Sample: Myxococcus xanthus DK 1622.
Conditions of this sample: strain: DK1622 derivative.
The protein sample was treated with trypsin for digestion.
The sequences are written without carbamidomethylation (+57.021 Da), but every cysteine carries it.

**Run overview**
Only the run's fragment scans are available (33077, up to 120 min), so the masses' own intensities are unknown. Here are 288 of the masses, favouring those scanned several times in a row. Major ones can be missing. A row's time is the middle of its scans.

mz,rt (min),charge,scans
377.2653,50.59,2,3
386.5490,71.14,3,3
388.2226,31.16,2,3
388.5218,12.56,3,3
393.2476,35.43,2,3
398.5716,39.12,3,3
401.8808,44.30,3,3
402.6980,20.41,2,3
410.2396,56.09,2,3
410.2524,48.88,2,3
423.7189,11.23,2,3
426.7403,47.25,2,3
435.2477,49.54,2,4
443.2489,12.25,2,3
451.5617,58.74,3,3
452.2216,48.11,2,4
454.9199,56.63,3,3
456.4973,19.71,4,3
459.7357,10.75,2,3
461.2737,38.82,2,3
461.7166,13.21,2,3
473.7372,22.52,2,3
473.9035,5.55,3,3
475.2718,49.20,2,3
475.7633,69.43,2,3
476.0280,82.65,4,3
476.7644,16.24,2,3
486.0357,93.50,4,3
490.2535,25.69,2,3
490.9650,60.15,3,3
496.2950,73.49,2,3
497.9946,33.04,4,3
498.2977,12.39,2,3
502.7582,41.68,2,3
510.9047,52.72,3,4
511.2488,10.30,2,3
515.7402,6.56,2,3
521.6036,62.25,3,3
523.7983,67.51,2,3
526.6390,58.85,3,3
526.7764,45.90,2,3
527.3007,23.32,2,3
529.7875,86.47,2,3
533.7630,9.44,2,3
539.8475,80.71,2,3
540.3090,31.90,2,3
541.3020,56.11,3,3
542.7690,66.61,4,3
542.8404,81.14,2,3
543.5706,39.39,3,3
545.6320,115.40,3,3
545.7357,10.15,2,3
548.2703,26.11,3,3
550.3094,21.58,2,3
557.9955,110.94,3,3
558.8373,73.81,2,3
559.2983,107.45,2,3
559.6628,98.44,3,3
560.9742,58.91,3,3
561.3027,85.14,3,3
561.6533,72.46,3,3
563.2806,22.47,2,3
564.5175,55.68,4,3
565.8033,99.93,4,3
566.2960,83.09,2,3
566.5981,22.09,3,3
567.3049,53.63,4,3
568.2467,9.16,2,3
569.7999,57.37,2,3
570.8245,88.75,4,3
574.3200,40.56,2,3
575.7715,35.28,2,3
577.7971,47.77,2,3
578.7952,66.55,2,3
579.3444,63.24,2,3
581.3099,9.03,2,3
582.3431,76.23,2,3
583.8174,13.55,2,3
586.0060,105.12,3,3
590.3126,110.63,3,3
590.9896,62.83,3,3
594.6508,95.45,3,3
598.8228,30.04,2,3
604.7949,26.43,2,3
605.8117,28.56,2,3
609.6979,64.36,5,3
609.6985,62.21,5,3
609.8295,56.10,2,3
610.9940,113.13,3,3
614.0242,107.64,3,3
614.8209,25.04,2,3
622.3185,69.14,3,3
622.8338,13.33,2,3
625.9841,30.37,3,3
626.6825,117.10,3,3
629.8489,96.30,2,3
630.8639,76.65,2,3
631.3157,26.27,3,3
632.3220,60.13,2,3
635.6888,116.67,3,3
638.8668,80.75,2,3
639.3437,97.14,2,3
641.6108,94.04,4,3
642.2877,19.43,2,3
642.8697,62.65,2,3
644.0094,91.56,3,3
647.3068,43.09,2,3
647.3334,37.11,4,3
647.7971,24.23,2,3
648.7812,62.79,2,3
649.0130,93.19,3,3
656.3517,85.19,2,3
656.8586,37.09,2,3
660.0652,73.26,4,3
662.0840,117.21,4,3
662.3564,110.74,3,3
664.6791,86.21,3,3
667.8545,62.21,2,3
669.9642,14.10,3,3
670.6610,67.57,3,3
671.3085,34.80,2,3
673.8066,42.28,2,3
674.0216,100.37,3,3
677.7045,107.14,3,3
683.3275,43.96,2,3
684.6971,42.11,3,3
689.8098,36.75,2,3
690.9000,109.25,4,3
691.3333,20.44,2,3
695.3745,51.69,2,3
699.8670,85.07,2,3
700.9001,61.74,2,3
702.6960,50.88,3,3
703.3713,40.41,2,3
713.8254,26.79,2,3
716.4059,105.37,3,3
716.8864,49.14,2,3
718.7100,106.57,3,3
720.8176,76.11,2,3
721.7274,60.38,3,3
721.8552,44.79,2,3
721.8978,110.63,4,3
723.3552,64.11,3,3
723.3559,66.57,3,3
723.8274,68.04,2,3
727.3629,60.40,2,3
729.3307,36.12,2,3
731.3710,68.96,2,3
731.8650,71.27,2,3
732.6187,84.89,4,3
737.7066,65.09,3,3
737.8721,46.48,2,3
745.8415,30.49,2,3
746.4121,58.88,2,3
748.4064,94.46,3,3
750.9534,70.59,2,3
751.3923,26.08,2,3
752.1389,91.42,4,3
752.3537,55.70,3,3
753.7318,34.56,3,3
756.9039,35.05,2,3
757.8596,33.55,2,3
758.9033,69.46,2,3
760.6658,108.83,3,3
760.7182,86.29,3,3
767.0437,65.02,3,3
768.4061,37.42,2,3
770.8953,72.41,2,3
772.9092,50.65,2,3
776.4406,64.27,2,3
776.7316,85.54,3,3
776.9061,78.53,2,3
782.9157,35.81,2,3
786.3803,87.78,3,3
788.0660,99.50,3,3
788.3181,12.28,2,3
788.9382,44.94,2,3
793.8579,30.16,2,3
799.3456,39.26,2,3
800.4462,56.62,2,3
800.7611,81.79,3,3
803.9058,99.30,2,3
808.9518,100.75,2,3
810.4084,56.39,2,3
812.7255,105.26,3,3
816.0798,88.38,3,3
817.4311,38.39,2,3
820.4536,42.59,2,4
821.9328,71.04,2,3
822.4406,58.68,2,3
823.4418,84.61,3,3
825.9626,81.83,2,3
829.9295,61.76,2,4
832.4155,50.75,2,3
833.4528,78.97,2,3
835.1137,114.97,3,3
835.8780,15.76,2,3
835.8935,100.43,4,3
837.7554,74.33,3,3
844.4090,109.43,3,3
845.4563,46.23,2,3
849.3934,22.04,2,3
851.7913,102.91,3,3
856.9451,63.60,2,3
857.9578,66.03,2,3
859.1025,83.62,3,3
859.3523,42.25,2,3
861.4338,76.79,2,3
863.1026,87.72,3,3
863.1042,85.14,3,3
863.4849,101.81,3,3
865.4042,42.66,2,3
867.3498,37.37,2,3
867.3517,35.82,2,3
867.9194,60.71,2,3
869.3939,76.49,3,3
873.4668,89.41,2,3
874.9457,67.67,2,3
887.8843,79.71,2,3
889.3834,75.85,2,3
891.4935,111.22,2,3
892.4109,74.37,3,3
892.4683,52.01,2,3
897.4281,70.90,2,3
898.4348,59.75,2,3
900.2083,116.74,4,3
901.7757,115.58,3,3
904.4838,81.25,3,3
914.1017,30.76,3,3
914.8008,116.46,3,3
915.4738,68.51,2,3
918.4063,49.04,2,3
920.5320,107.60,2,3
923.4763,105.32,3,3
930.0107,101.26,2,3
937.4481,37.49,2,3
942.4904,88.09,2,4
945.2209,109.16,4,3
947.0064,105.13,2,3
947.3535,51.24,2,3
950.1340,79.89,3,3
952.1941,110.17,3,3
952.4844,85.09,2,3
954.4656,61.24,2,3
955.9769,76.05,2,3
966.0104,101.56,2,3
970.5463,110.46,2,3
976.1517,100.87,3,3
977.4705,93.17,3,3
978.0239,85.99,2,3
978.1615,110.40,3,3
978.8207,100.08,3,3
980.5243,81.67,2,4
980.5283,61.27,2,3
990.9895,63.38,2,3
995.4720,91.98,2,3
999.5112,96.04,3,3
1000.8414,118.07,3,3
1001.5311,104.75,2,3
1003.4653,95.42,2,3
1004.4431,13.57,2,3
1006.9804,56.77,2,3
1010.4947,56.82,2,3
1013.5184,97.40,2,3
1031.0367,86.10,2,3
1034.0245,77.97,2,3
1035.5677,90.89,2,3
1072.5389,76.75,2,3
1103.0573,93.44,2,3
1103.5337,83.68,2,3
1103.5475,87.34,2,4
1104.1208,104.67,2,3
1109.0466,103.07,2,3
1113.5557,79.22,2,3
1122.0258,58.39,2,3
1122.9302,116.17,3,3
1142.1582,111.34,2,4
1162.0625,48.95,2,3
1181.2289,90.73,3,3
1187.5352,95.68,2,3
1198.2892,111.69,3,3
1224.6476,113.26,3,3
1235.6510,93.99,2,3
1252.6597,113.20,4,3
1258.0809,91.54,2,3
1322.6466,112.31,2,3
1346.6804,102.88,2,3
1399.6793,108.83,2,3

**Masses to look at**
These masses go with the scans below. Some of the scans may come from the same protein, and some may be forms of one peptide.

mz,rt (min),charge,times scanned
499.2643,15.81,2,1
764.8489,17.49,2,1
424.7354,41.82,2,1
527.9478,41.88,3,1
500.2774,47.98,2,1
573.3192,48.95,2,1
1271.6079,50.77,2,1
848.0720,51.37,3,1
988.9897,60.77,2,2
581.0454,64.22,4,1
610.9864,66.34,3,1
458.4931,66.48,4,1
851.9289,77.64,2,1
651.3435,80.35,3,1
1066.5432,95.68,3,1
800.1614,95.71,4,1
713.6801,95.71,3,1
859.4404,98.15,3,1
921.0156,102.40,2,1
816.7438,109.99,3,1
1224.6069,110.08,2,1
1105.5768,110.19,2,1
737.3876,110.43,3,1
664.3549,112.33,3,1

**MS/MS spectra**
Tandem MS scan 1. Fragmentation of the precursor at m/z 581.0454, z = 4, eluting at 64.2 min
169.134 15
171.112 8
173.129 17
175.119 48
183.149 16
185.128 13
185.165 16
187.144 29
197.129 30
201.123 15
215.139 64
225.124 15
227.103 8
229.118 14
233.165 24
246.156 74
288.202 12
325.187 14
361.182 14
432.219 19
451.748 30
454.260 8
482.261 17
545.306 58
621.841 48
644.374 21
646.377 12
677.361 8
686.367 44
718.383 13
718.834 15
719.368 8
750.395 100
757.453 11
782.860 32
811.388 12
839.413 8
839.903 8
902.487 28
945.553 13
Proposed sequence: ADGTFHGTVGGGHLEQLVLADAR [strong, 90%]
Peak annotations: 175.119 [y1]; 246.156 [y2]; 361.182 [y3]; 432.219 [y4]; 545.306 [y5]; 644.374 [y6]; 757.453 [y7]; 718.383 [y14++]; 718.834 [b15++]; 782.860 [b16++]; 839.413 [b17++]

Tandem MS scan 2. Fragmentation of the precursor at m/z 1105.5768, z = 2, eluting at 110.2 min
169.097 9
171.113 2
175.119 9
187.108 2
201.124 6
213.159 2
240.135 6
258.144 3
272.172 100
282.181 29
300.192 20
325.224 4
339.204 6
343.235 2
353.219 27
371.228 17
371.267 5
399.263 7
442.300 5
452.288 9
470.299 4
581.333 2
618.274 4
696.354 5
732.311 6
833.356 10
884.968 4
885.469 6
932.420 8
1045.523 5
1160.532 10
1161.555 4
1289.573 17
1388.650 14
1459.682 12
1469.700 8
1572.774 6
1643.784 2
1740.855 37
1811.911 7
Proposed sequence: VSLVAPALAVEDIVTNACDPR [very strong, 99%]
Peak annotations: 175.119 [y1]; 272.172 [y2]; 618.274 [y5]; 732.311 [y6]; 833.356 [y7]; 932.420 [y8]; 1045.523 [y9]; 1160.532 [y10]; 1289.573 [y11]; 1388.650 [y12]; 1459.682 [y13]; 1572.774 [y14]; 1643.784 [y15]; 1740.855 [y16]; 1811.911 [y17]; 187.108 [b2]; 300.192 [b3]; 399.263 [b4]; 470.299 [b5]; 169.097 [b2-H2O]; 282.181 [b3-H2O]; 452.288 [b5-H2O]; 371.267 [a4]; 442.300 [a5]; 171.113 [internal VA]; 201.124 [internal SL]; 213.159 [internal LV]; 240.135 [internal APA]; 339.204 [internal VAPA]; 353.219 [internal APAL]; 371.228 [internal SLVA]; 581.333 [internal PALAVE]

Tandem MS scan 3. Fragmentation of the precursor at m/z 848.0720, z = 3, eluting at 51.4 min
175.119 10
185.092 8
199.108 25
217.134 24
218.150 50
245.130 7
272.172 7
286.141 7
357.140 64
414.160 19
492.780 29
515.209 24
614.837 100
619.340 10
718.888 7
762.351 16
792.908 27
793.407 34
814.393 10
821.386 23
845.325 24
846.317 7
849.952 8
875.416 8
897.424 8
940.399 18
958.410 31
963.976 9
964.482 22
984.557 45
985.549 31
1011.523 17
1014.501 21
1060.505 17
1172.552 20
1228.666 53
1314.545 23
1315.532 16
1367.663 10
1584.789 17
Proposed sequence: TPSGGDTGGDLPSGDPFPTRPSVEAK [strong, 90%]
Peak annotations: 218.150 [y2]; 984.557 [y9]; 492.780 [y9++]; 1228.666 [y11]; 614.837 [y11++]; 1584.789 [y15]; 792.908 [y15++]; 963.976 [y19++]; 1014.501 [y20++]; 1172.552 [y24++]; 814.393 [y25+++]; 199.108 [b2]; 286.141 [b3]; 515.209 [b6]; 845.325 [b10]; 958.410 [b11]; 1314.545 [b15]; 940.399 [b11-H2O]; 185.092 [internal PS]; 217.134 [internal PF-CO]; 245.130 [internal PF]; 357.140 [internal PSGD]; 414.160 [internal PSGGD]; 793.407 [y15++ M+1]

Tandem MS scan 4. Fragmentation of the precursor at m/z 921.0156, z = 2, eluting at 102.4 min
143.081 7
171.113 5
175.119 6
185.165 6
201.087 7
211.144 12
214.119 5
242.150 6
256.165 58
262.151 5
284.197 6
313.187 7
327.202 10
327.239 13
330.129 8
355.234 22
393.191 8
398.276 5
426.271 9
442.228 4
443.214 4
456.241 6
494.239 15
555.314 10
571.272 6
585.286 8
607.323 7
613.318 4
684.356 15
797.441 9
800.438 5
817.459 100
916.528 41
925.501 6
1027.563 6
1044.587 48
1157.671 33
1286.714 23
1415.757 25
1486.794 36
Proposed sequence: AALVAEELQVPLLTMSR [very strong, 99%]
Peak annotations: 175.119 [y1]; 262.151 [y2]; 393.191 [y3]; 494.239 [y4]; 607.323 [y5]; 817.459 [y7]; 916.528 [y8]; 1044.587 [y9]; 1157.671 [y10]; 1286.714 [y11]; 1415.757 [y12]; 1486.794 [y13]; 143.081 [b2]; 256.165 [b3]; 355.234 [b4]; 426.271 [b5]; 555.314 [b6]; 684.356 [b7]; 797.441 [b8]; 925.501 [b9]; 800.438 [y7-NH3]; 1027.563 [y9-NH3]; 327.239 [a4]; 398.276 [a5]; 171.113 [internal VA]; 201.087 [internal AE]; 211.144 [internal PL]; 242.150 [internal LQ]; 284.197 [internal ALV]; 330.129 [internal AEE]; 443.214 [internal AEEL]

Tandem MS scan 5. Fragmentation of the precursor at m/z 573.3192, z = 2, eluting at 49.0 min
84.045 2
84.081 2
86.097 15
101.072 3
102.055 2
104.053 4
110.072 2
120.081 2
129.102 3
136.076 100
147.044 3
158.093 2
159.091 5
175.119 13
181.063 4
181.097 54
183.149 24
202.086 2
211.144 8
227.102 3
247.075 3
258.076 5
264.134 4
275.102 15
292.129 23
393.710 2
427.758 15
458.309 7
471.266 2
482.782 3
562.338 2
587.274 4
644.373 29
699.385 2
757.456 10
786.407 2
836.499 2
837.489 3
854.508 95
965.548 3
Proposed sequence: YQPIGEAVLR [very strong, 99%]
Peak annotations: 175.119 [y1]; 458.309 [y4]; 644.373 [y6]; 757.456 [y7]; 854.508 [y8]; 427.758 [y8++]; 292.129 [b2]; 158.093 [y1-NH3]; 836.499 [y8-H2O]; 837.489 [y8-NH3]; 965.548 [y9-NH3]; 482.782 [y9-H2O++]; 275.102 [b2-NH3]; 264.134 [a2]; 183.149 [internal PI-CO]; 211.144 [internal PI]; 84.045 [immonium E-H2O]; 86.097 [immonium L/I]; 101.072 [immonium Q]; 102.055 [immonium E]; 136.076 [immonium Y]

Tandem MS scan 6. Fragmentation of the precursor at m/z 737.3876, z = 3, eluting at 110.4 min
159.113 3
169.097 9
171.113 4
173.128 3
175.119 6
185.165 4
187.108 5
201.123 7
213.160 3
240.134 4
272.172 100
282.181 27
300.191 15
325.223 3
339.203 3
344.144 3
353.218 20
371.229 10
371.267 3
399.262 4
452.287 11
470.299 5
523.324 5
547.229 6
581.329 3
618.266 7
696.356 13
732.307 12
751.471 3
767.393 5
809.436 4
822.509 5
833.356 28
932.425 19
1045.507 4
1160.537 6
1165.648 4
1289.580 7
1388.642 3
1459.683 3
Same neutral mass as scan 2, in a different charge state and at about the same time. Shared peaks include that scan's y6, y7, y8, y9, y10, y11, y12 and y13.
Proposed sequence: VSLVAPALAVEDIVTNACDPR [very strong, 99%]
Peak annotations: 175.119 [y1]; 272.172 [y2]; 547.229 [y4]; 618.266 [y5]; 732.307 [y6]; 833.356 [y7]; 932.425 [y8]; 1045.507 [y9]; 1160.537 [y10]; 1289.580 [y11]; 1388.642 [y12]; 1459.683 [y13]; 187.108 [b2]; 300.191 [b3]; 399.262 [b4]; 470.299 [b5]; 751.471 [b8]; 822.509 [b9]; 1165.648 [b12]; 169.097 [b2-H2O]; 282.181 [b3-H2O]; 452.287 [b5-H2O]; 159.113 [a2]; 371.267 [a4]; 171.113 [internal VA]; 173.128 [internal SL-CO]; 185.165 [internal LV-CO]; 201.123 [internal SL]; 213.160 [internal LV]; 240.134 [internal APA]; 339.203 [internal VAPA]; 344.144 [internal VED]; 353.218 [internal APAL]; 371.229 [internal SLVA]; 581.329 [internal PALAVE]

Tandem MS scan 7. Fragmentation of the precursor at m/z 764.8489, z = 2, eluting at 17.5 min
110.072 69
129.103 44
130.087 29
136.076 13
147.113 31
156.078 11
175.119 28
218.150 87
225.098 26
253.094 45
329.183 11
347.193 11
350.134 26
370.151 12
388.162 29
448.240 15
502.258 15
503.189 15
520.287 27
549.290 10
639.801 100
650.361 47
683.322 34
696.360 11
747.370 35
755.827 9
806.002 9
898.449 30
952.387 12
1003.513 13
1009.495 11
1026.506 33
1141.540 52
Proposed sequence: YSHDQTTFTTEAK [very strong, 99%]
Peak annotations: 147.113 [y1]; 218.150 [y2]; 347.193 [y3]; 448.240 [y4]; 549.290 [y5]; 696.360 [y6]; 898.449 [y8]; 1026.506 [y9]; 1141.540 [y10]; 639.801 [y11++]; 683.322 [y12++]; 388.162 [b3]; 503.189 [b4]; 129.103 [y1-H2O]; 130.087 [y1-NH3]; 329.183 [y3-H2O]; 1009.495 [y9-NH3]; 370.151 [b3-H2O]; 225.098 [internal SH]; 253.094 [internal HD]; 110.072 [immonium H]; 136.076 [immonium Y]

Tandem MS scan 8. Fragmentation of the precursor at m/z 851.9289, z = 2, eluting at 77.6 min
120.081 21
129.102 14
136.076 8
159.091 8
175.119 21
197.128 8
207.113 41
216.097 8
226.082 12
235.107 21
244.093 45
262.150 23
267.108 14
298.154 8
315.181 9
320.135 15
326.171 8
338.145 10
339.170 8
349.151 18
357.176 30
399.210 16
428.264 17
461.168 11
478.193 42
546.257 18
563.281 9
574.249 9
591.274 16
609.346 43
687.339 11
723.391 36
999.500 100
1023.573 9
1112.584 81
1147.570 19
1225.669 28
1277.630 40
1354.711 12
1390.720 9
Proposed sequence: SFNELLFENPLHSR [very strong, 99%]
Peak annotations: 175.119 [y1]; 262.150 [y2]; 399.210 [y3]; 609.346 [y5]; 723.391 [y6]; 999.500 [y8]; 1112.584 [y9]; 1225.669 [y10]; 1354.711 [y11]; 235.107 [b2]; 349.151 [b3]; 478.193 [b4]; 591.274 [b5]; 461.168 [b4-NH3]; 574.249 [b5-NH3]; 687.339 [b6-NH3]; 207.113 [a2]; 563.281 [a5]; 216.097 [internal NE-CO]; 226.082 [internal NE-H2O]; 244.093 [internal NE]; 357.176 [internal NEL]; 120.081 [immonium F]

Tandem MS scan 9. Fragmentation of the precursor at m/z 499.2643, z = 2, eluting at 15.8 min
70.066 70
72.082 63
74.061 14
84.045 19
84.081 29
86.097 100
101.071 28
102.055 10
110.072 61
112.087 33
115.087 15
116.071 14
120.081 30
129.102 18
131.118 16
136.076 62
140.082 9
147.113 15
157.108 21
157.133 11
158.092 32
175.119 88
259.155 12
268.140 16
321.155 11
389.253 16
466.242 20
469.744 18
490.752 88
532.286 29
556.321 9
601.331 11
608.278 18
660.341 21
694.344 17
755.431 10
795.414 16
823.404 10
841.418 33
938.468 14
Proposed sequence: RFVEQYR [very strong, 99%]
Peak annotations: 175.119 [y1]; 466.242 [y3]; 694.344 [y5]; 841.418 [y6]; 532.286 [b4]; 660.341 [b5]; 823.404 [b6]; 157.108 [y1-H2O]; 158.092 [y1-NH3]; 321.155 [y2-NH3]; 795.414 [a6]; 490.752 [parent-NH3++]; 72.082 [immonium V]; 84.045 [immonium E-H2O]; 101.071 [immonium Q]; 102.055 [immonium E]; 112.087 [immonium R-NH3]; 120.081 [immonium F]; 136.076 [immonium Y]

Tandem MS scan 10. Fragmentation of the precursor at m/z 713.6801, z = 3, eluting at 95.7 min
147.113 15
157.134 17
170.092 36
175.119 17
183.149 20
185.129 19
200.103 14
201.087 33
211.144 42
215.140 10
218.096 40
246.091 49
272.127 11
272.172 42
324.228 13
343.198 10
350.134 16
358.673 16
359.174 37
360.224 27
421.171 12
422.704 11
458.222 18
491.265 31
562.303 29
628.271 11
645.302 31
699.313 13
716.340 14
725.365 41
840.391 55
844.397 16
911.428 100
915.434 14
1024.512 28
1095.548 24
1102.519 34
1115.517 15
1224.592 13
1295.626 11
Proposed sequence: NMLTNAAQAEAIADYAMNVK [very strong, 99%]
Peak annotations: 147.113 [y1]; 360.224 [y3]; 491.265 [y4]; 562.303 [y5]; 725.365 [y6]; 840.391 [y7]; 911.428 [y8]; 1024.512 [y9]; 1095.548 [y10]; 1224.592 [y11]; 1295.626 [y12]; 246.091 [b2]; 359.174 [b3]; 645.302 [b6]; 716.340 [b7]; 844.397 [b8]; 915.434 [b9]; 1115.517 [b11]; 343.198 [y3-NH3]; 628.271 [b6-NH3]; 699.313 [b7-NH3]; 218.096 [a2]; 157.134 [internal AI-CO]; 185.129 [internal AI]; 200.103 [internal AQ]; 201.087 [internal AE]; 215.140 [internal LT]; 272.127 [internal AEA]; 350.134 [internal ADY]; 421.171 [internal ADYA]

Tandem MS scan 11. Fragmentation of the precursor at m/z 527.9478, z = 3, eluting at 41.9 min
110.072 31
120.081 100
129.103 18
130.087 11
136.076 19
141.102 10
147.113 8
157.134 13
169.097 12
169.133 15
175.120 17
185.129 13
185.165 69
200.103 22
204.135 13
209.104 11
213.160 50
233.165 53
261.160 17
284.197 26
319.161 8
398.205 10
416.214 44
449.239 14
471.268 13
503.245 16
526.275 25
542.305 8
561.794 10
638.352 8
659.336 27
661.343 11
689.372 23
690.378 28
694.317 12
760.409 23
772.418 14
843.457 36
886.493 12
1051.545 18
Proposed sequence: FLAQAPGHAFAPQAR [very strong, 99%]
Peak annotations: 175.120 [y1]; 471.268 [y4]; 542.305 [y5]; 689.372 [y6]; 760.409 [y7]; 449.239 [y8++]; 1051.545 [y10]; 526.275 [y10++]; 561.794 [y11++]; 661.343 [y13++]; 261.160 [b2]; 233.165 [a2]; 141.102 [internal AP-CO]; 157.134 [internal LA-CO]; 169.097 [internal AP]; 185.129 [internal LA]; 200.103 [internal AQ]; 209.104 [internal HA]; 110.072 [immonium H]; 120.081 [immonium F]

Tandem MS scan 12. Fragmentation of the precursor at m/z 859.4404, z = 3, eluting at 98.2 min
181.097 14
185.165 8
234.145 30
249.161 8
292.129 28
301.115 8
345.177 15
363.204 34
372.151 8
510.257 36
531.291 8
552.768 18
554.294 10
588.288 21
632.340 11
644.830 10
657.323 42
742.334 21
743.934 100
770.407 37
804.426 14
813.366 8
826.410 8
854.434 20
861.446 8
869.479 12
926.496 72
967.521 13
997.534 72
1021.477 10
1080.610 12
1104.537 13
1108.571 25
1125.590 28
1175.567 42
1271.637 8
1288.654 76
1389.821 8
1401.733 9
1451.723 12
Proposed sequence: KAYPATTAGQDALYQAGVLFFESK [very strong, 99%]
Peak annotations: 234.145 [y2]; 510.257 [y4]; 657.323 [y5]; 770.407 [y6]; 869.479 [y7]; 926.496 [y8]; 997.534 [y9]; 1125.590 [y10]; 1401.733 [y12]; 363.204 [b3]; 531.291 [b5]; 632.340 [b6]; 804.426 [b8]; 861.446 [b9]; 1104.537 [b11]; 552.768 [b11++]; 1175.567 [b12]; 588.288 [b12++]; 1288.654 [b13]; 644.830 [b13++]; 1451.723 [b14]; 345.177 [y3-H2O]; 1108.571 [y10-NH3]; 554.294 [y10-H2O++]; 1271.637 [b13-NH3]; 292.129 [internal YQ]; 301.115 [internal GQD]; 372.151 [internal AGQD]

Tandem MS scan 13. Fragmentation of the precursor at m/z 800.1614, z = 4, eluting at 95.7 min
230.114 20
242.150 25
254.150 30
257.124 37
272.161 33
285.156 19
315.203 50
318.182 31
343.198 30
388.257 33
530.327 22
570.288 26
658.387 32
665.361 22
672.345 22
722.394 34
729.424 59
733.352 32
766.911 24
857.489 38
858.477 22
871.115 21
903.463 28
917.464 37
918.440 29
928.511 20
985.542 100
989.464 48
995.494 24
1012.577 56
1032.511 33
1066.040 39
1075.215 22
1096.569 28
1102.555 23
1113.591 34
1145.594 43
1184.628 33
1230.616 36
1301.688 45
Proposed sequence: AAEGAGLYGQALQIAVDEAGQAQGAQAQAAAVAK [strong, 90%]
Peak annotations: 388.257 [y4]; 530.327 [y6]; 658.387 [y7]; 729.424 [y8]; 857.489 [y9]; 928.511 [y10]; 985.542 [y11]; 1113.591 [y12]; 1184.628 [y13]; 570.288 [b7]; 733.352 [b8]; 918.440 [b10]; 989.464 [b11]; 1102.555 [b12]; 1230.616 [b13]; 1096.569 [y12-NH3]; 242.150 [internal LQ]; 257.124 [internal GQA]
Probable second peptide in the scan: ATGLFVAIGHTPNTELFQGVLETHQGGYLK, 4+, precursor 800.42. Ions: 230.114 [b3]; 343.198 [b4]; 665.361 [y6]; 903.463 [y8]; 1032.511 [y9]; 1145.594 [y10]; 1301.688 [y12]

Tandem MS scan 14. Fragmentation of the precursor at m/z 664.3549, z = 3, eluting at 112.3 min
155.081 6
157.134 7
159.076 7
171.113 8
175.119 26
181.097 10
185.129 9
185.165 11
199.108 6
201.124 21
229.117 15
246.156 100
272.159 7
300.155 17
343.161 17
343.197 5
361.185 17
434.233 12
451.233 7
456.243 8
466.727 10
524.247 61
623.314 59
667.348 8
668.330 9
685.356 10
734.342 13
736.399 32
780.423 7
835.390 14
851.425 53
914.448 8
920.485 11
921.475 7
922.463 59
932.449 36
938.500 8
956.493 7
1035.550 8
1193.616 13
Proposed sequence: VENLQTISAIADLVYDAR [strong, 90%]
Peak annotations: 175.119 [y1]; 246.156 [y2]; 361.185 [y3]; 181.097 [y3++]; 524.247 [y4]; 623.314 [y5]; 736.399 [y6]; 851.425 [y7]; 922.463 [y8]; 1035.550 [y9]; 1193.616 [y11]; 229.117 [b2]; 343.161 [b3]; 456.243 [b4]; 685.356 [b6]; 956.493 [b9]; 667.348 [b6-H2O]; 668.330 [b6-NH3]; 780.423 [b7-H2O]; 938.500 [b9-H2O]; 201.124 [a2]; 157.134 [internal AI-CO]; 159.076 [internal SA]; 185.129 [internal AI]; 272.159 [internal ISA]; 300.155 [internal IAD]; 343.197 [internal LQT]

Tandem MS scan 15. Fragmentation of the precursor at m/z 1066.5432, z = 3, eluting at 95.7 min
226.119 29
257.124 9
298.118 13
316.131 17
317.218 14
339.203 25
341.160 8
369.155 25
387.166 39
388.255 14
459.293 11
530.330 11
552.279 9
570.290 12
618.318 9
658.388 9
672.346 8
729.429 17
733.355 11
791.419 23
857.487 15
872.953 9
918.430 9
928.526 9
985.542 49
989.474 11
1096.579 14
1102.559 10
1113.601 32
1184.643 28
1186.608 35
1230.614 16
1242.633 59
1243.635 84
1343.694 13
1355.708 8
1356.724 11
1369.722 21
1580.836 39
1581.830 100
Same neutral mass as scan 13, in a different charge state and at about the same time. Recurring here: scan 13's y6, y7, y8, y9, y10, y11, y12 and y13.
Proposed sequence: AAEGAGLYGQALQIAVDEAGQAQGAQAQAAAVAK [very strong, 99%]
Peak annotations: 317.218 [y3]; 388.255 [y4]; 459.293 [y5]; 530.330 [y6]; 658.388 [y7]; 729.429 [y8]; 857.487 [y9]; 928.526 [y10]; 985.542 [y11]; 1113.601 [y12]; 1184.643 [y13]; 1369.722 [y15]; 570.290 [b7]; 733.355 [b8]; 918.430 [b10]; 989.474 [b11]; 1102.559 [b12]; 1230.614 [b13]; 1343.694 [b14]; 1096.579 [y12-NH3]; 552.279 [b7-H2O]; 257.124 [internal GQA]

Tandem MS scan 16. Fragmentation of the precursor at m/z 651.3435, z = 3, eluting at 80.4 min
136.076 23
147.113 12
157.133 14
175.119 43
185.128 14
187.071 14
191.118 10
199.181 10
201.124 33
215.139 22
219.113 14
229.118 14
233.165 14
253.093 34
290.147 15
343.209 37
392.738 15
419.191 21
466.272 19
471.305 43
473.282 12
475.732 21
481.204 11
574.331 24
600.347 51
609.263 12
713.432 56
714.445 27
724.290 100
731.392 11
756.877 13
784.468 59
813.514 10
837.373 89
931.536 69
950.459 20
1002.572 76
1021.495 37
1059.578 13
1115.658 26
Proposed sequence: HDLDQDIIAFALEKPAR [very strong, 99%]
Peak annotations: 175.119 [y1]; 343.209 [y3]; 471.305 [y4]; 600.347 [y5]; 713.432 [y6]; 784.468 [y7]; 392.738 [y7++]; 931.536 [y8]; 466.272 [y8++]; 1002.572 [y9]; 1115.658 [y10]; 253.093 [b2]; 481.204 [b4]; 609.263 [b5]; 724.290 [b6]; 837.373 [b7]; 419.191 [b7++]; 950.459 [b8]; 475.732 [b8++]; 1021.495 [b9]; 157.133 [internal IA-CO]; 185.128 [internal IA]; 191.118 [internal AF-CO]; 201.124 [internal DL-CO]; 219.113 [internal AF]; 229.118 [internal DL]; 290.147 [internal AFA]

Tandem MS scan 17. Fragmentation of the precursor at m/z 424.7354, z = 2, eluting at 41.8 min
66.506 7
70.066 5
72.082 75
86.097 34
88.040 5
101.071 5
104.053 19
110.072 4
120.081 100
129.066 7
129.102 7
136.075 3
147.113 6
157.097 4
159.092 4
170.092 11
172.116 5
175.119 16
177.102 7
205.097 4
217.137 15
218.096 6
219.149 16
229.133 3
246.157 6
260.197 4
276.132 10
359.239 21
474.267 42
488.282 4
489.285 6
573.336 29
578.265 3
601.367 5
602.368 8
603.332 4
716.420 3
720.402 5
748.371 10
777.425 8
Proposed sequence: AGFVDIAR [very strong, 99%]
Peak annotations: 175.119 [y1]; 246.157 [y2]; 359.239 [y3]; 474.267 [y4]; 573.336 [y5]; 720.402 [y6]; 777.425 [y7]; 129.066 [b2]; 276.132 [b3]; 229.133 [y2-NH3]; 101.071 [a2]; 177.102 [internal GF-CO]; 205.097 [internal GF]; 72.082 [immonium V]; 86.097 [immonium L/I]; 88.040 [immonium D]; 120.081 [immonium F]

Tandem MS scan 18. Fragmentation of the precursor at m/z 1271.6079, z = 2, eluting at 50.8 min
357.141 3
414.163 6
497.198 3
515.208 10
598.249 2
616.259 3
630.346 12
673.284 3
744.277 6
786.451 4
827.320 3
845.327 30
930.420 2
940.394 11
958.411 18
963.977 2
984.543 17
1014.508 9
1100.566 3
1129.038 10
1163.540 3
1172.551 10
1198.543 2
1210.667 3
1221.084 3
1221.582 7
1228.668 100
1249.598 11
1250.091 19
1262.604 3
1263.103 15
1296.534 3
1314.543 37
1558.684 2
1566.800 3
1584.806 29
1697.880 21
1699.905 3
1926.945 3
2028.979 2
The same neutral mass as scan 3, at another charge. Shared peaks include scan 3's b11, b15, y9, y11, y15, y19++, y20++ and y24++.
Proposed sequence: TPSGGDTGGDLPSGDPFPTRPSVEAK [very strong, 99%]
Peak annotations: 630.346 [y6]; 786.451 [y7]; 984.543 [y9]; 1228.668 [y11]; 1584.806 [y15]; 1697.880 [y16]; 1926.945 [y19]; 963.977 [y19++]; 1014.508 [y20++]; 1129.038 [y23++]; 1172.551 [y24++]; 1221.084 [y25++]; 515.208 [b6]; 616.259 [b7]; 673.284 [b8]; 845.327 [b10]; 958.411 [b11]; 1314.543 [b15]; 1558.684 [b17]; 1198.543 [b25++]; 1210.667 [y11-H2O]; 1566.800 [y15-H2O]; 1163.540 [y24-H2O++]; 497.198 [b6-H2O]; 598.249 [b7-H2O]; 827.320 [b10-H2O]; 940.394 [b11-H2O]; 1296.534 [b15-H2O]; 930.420 [a11]; 1262.604 [parent-H2O++]; 1263.103 [parent-NH3++]; 357.141 [internal PSGD]; 414.163 [internal PSGGD]; 1221.582 [y25++ M+1]

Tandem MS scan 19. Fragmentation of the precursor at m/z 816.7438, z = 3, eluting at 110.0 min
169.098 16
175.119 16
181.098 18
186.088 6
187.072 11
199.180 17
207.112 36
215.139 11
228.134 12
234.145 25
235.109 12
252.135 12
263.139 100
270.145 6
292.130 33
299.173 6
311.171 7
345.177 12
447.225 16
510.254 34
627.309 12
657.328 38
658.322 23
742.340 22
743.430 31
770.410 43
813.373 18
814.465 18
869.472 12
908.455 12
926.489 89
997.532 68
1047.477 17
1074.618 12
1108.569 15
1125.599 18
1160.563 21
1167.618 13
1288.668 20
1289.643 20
Against scan 12, the neutral mass is about 128.09 Da lighter. Recurring here: that scan's y2, y4, y5, y6, y7, y8, y9 and y10. Shifted by that mass: scan 12's b3 to 235.109 (b2 here), b12 to 1047.477 (b11 here), b13 to 1160.563 (b12 here).
Proposed sequence: AYPATTAGQDALYQAGVLFFESK [very strong, 99%]
Peak annotations: 234.145 [y2]; 510.254 [y4]; 657.328 [y5]; 770.410 [y6]; 869.472 [y7]; 926.489 [y8]; 997.532 [y9]; 1125.599 [y10]; 1288.668 [y11]; 235.109 [b2]; 1047.477 [b11]; 1160.563 [b12]; 345.177 [y3-H2O]; 1108.569 [y10-NH3]; 658.322 [b7-H2O]; 207.112 [a2]; 169.098 [internal PA]; 186.088 [internal GQ]; 187.072 [internal DA]; 228.134 [internal AGV]; 252.135 [internal PAT-H2O]; 270.145 [internal PAT]; 292.130 [internal YQ]

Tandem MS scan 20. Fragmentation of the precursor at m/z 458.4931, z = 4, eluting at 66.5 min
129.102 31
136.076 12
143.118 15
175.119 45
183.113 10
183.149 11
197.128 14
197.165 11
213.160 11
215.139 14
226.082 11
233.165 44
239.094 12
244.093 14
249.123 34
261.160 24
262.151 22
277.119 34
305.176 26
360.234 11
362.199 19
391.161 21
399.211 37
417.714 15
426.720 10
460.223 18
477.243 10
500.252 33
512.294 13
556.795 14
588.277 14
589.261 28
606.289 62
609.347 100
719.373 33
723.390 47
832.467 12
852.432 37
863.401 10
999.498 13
Compared with scan 8, the neutral mass is about 128.10 Da heavier. Recurring here: scan 8's y1, y2, y3, y5, y6 and y8. Shifted by that mass: that scan's b3 to 477.243 (b4 here), b4 to 606.289 (b5 here), b5 to 719.373 (b6 here).
Proposed sequence: KSFNELLFENPLHSR [very strong, 99%]
Peak annotations: 175.119 [y1]; 262.151 [y2]; 399.211 [y3]; 512.294 [y4]; 609.347 [y5]; 305.176 [y5++]; 723.390 [y6]; 362.199 [y6++]; 852.432 [y7]; 426.720 [y7++]; 999.498 [y8]; 500.252 [y8++]; 556.795 [y9++]; 477.243 [b4]; 606.289 [b5]; 719.373 [b6]; 417.714 [y7-H2O++]; 460.223 [b4-NH3]; 588.277 [b5-H2O]; 589.261 [b5-NH3]; 226.082 [internal NE-H2O]; 233.165 [internal LF-CO]; 244.093 [internal NE]; 249.123 [internal FE-CO]; 261.160 [internal LF]; 277.119 [internal FE]; 391.161 [internal FNE]

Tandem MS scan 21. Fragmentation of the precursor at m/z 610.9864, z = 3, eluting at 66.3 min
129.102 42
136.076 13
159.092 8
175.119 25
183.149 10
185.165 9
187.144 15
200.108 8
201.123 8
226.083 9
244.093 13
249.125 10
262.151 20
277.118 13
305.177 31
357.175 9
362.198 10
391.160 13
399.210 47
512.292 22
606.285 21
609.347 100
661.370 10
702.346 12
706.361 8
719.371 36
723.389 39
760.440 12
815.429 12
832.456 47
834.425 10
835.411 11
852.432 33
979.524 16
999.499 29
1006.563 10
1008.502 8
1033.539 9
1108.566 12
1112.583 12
The same neutral mass as scan 20, in a different charge state and at about the same time. Shared peaks include that scan's y3, y4, y5, y5++, y6, y6++, y7 and y8.
Proposed sequence: KSFNELLFENPLHSR [very strong, 99%]
Peak annotations: 175.119 [y1]; 262.151 [y2]; 399.210 [y3]; 200.108 [y3++]; 512.292 [y4]; 609.347 [y5]; 305.177 [y5++]; 723.389 [y6]; 362.198 [y6++]; 852.432 [y7]; 999.499 [y8]; 1112.583 [y9]; 606.285 [b5]; 719.371 [b6]; 832.456 [b7]; 979.524 [b8]; 1108.566 [b9]; 706.361 [y6-NH3]; 834.425 [y7-H2O]; 835.411 [y7-NH3]; 702.346 [b6-NH3]; 815.429 [b7-NH3]; 226.083 [internal NE-H2O]; 244.093 [internal NE]; 249.125 [internal FE-CO]; 277.118 [internal FE]; 357.175 [internal NEL]; 391.160 [internal FNE]

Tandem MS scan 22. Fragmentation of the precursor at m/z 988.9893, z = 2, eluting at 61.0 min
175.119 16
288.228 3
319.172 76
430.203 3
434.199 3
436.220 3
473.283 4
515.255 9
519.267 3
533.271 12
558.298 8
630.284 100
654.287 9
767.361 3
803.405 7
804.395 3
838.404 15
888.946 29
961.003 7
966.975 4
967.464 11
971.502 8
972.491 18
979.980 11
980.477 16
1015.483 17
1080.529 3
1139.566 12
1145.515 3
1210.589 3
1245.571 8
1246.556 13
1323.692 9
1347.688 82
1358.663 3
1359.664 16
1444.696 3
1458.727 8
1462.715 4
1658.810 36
Proposed sequence: AETGRDPGLLEAIGYDSGR [very strong, 99%]
Peak annotations: 175.119 [y1]; 319.172 [y3]; 434.199 [y4]; 654.287 [y6]; 767.361 [y7]; 838.404 [y8]; 1080.529 [y10]; 1347.688 [y13]; 1462.715 [y14]; 888.946 [y17++]; 515.255 [b5]; 630.284 [b6]; 1139.566 [b11]; 1323.692 [b13]; 1658.810 [b16]; 1444.696 [y14-H2O]; 979.980 [parent-H2O++]; 980.477 [parent-NH3++]; 430.203 [internal TGRD]
Probable second peptide in the scan: WGGSMVLTEPDAGSDVGAAR, 2+, precursor 988.46. Ions: 473.283 [y5]; 803.405 [y9]; 1015.483 [y11]; 1245.571 [y13]

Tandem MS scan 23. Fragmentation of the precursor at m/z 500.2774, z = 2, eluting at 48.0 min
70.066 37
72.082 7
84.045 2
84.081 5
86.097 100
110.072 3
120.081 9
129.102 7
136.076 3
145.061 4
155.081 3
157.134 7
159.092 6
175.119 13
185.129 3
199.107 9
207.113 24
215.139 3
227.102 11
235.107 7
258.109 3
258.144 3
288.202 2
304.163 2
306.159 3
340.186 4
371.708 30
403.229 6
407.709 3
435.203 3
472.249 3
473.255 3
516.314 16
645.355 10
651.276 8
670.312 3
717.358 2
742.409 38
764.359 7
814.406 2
Proposed sequence: SGLPELVER [very strong, 99%]
Peak annotations: 175.119 [y1]; 304.163 [y2]; 403.229 [y3]; 516.314 [y4]; 645.355 [y5]; 742.409 [y6]; 371.708 [y6++]; 145.061 [b2]; 258.144 [b3]; 199.107 [internal PE-CO]; 227.102 [internal PE]; 340.186 [internal LPE]; 70.066 [immonium P]; 72.082 [immonium V]; 84.045 [immonium E-H2O]; 86.097 [immonium L/I]

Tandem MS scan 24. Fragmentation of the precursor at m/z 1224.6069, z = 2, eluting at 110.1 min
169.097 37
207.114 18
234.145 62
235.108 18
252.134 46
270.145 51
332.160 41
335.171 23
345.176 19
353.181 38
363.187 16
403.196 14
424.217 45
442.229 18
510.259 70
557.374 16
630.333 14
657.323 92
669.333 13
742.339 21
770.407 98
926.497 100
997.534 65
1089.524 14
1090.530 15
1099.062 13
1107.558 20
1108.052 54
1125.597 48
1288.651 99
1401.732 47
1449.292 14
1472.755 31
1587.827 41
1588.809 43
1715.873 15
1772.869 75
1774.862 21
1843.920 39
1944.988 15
Same neutral mass as scan 19, at another charge and at about the same time. Shared peaks include that scan's y2, y4, y5, y6, y8, y9, y10 and y11.
Proposed sequence: AYPATTAGQDALYQAGVLFFESK [very strong, 99%]
Peak annotations: 234.145 [y2]; 363.187 [y3]; 510.259 [y4]; 657.323 [y5]; 770.407 [y6]; 926.497 [y8]; 997.534 [y9]; 1125.597 [y10]; 1288.651 [y11]; 1401.732 [y12]; 1472.755 [y13]; 1587.827 [y14]; 1715.873 [y15]; 1772.869 [y16]; 1843.920 [y17]; 1944.988 [y18]; 1107.558 [y21++]; 235.108 [b2]; 332.160 [b3]; 403.196 [b4]; 345.176 [y3-H2O]; 1099.062 [y21-NH3++]; 1774.862 [b18-NH3]; 207.114 [a2]; 169.097 [internal PA]; 252.134 [internal PAT-H2O]; 270.145 [internal PAT]; 442.229 [internal PATTA]

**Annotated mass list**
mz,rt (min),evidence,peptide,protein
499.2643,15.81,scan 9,RFVEQYR,Conserved domain protein (Q1DEA6)
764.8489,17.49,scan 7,YSHDQTTFTTEAK,Conserved domain protein (Q1DEA6)
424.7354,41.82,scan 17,AGFVDIAR,Conserved domain protein (Q1DEA6)
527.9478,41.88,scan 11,FLAQAPGHAFAPQAR,Conserved domain protein (Q1DEA6)
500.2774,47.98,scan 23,SGLPELVER,Conserved domain protein (Q1DEA6)
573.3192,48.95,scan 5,YQPIGEAVLR,Conserved domain protein (Q1DEA6)
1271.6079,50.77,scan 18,TPSGGDTGGDLPSGDPFPTRPSVEAK,Conserved domain protein (Q1DEA6)
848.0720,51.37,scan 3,TPSGGDTGGDLPSGDPFPTRPSVEAK,Conserved domain protein (Q1DEA6)
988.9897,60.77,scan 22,AETGRDPGLLEAIGYDSGR,Conserved domain protein (Q1DEA6)
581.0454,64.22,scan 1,ADGTFHGTVGGGHLEQLVLADAR,Xanthine dehydrogenase accessory factor (Q1D7M6)
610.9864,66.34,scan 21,KSFNELLFENPLHSR,Conserved domain protein (Q1DEA6)
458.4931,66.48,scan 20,KSFNELLFENPLHSR,Conserved domain protein (Q1DEA6)
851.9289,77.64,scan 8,SFNELLFENPLHSR,Conserved domain protein (Q1DEA6)
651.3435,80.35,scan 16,HDLDQDIIAFALEKPAR,Xanthine dehydrogenase accessory factor (Q1D7M6)
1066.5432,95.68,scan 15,AAEGAGLYGQALQIAVDEAGQAQGAQAQAAAVAK,Conserved domain protein (Q1DEA6)
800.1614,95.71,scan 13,AAEGAGLYGQALQIAVDEAGQAQGAQAQAAAVAK,Conserved domain protein (Q1DEA6)
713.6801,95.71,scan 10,NMLTNAAQAEAIADYAMNVK,Conserved domain protein (Q1DEA6)
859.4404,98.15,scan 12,KAYPATTAGQDALYQAGVLFFESK,Conserved domain protein (Q1DEA6)
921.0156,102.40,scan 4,AALVAEELQVPLLTMSR,Conserved domain protein (Q1DEA6)
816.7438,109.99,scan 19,AYPATTAGQDALYQAGVLFFESK,Conserved domain protein (Q1DEA6)
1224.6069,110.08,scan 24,AYPATTAGQDALYQAGVLFFESK,Conserved domain protein (Q1DEA6)
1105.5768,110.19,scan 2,VSLVAPALAVEDIVTNACDPR,Conserved domain protein (Q1DEA6)
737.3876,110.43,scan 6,VSLVAPALAVEDIVTNACDPR,Conserved domain protein (Q1DEA6)
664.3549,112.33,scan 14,VENLQTISAIADLVYDAR,Carrier domain-containing protein (Q1D4F7)

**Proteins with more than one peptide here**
- Scans 1 and 16: 2 peptides of Xanthine dehydrogenase accessory factor (MXAN_3144, Q1D7M6). These scans cover residues 42-64 and 176-192 of its 278 residues.
- Scans 2, 3, 4, 5, 6, 7, 8, 9, 10, 11, 12, 13, 15, 17, 18, 19, 20, 21, 22, 23 and 24: 16 peptides of Conserved domain protein (MXAN_0751, Q1DEA6). These scans cover residues 33-58, 92-115, 122-136, 183-216, 225-232, 271-285, 312-321, 374-390, 404-423, 462-474, 534-554, 586-594, 619-625 and 630-648 of its 726 residues.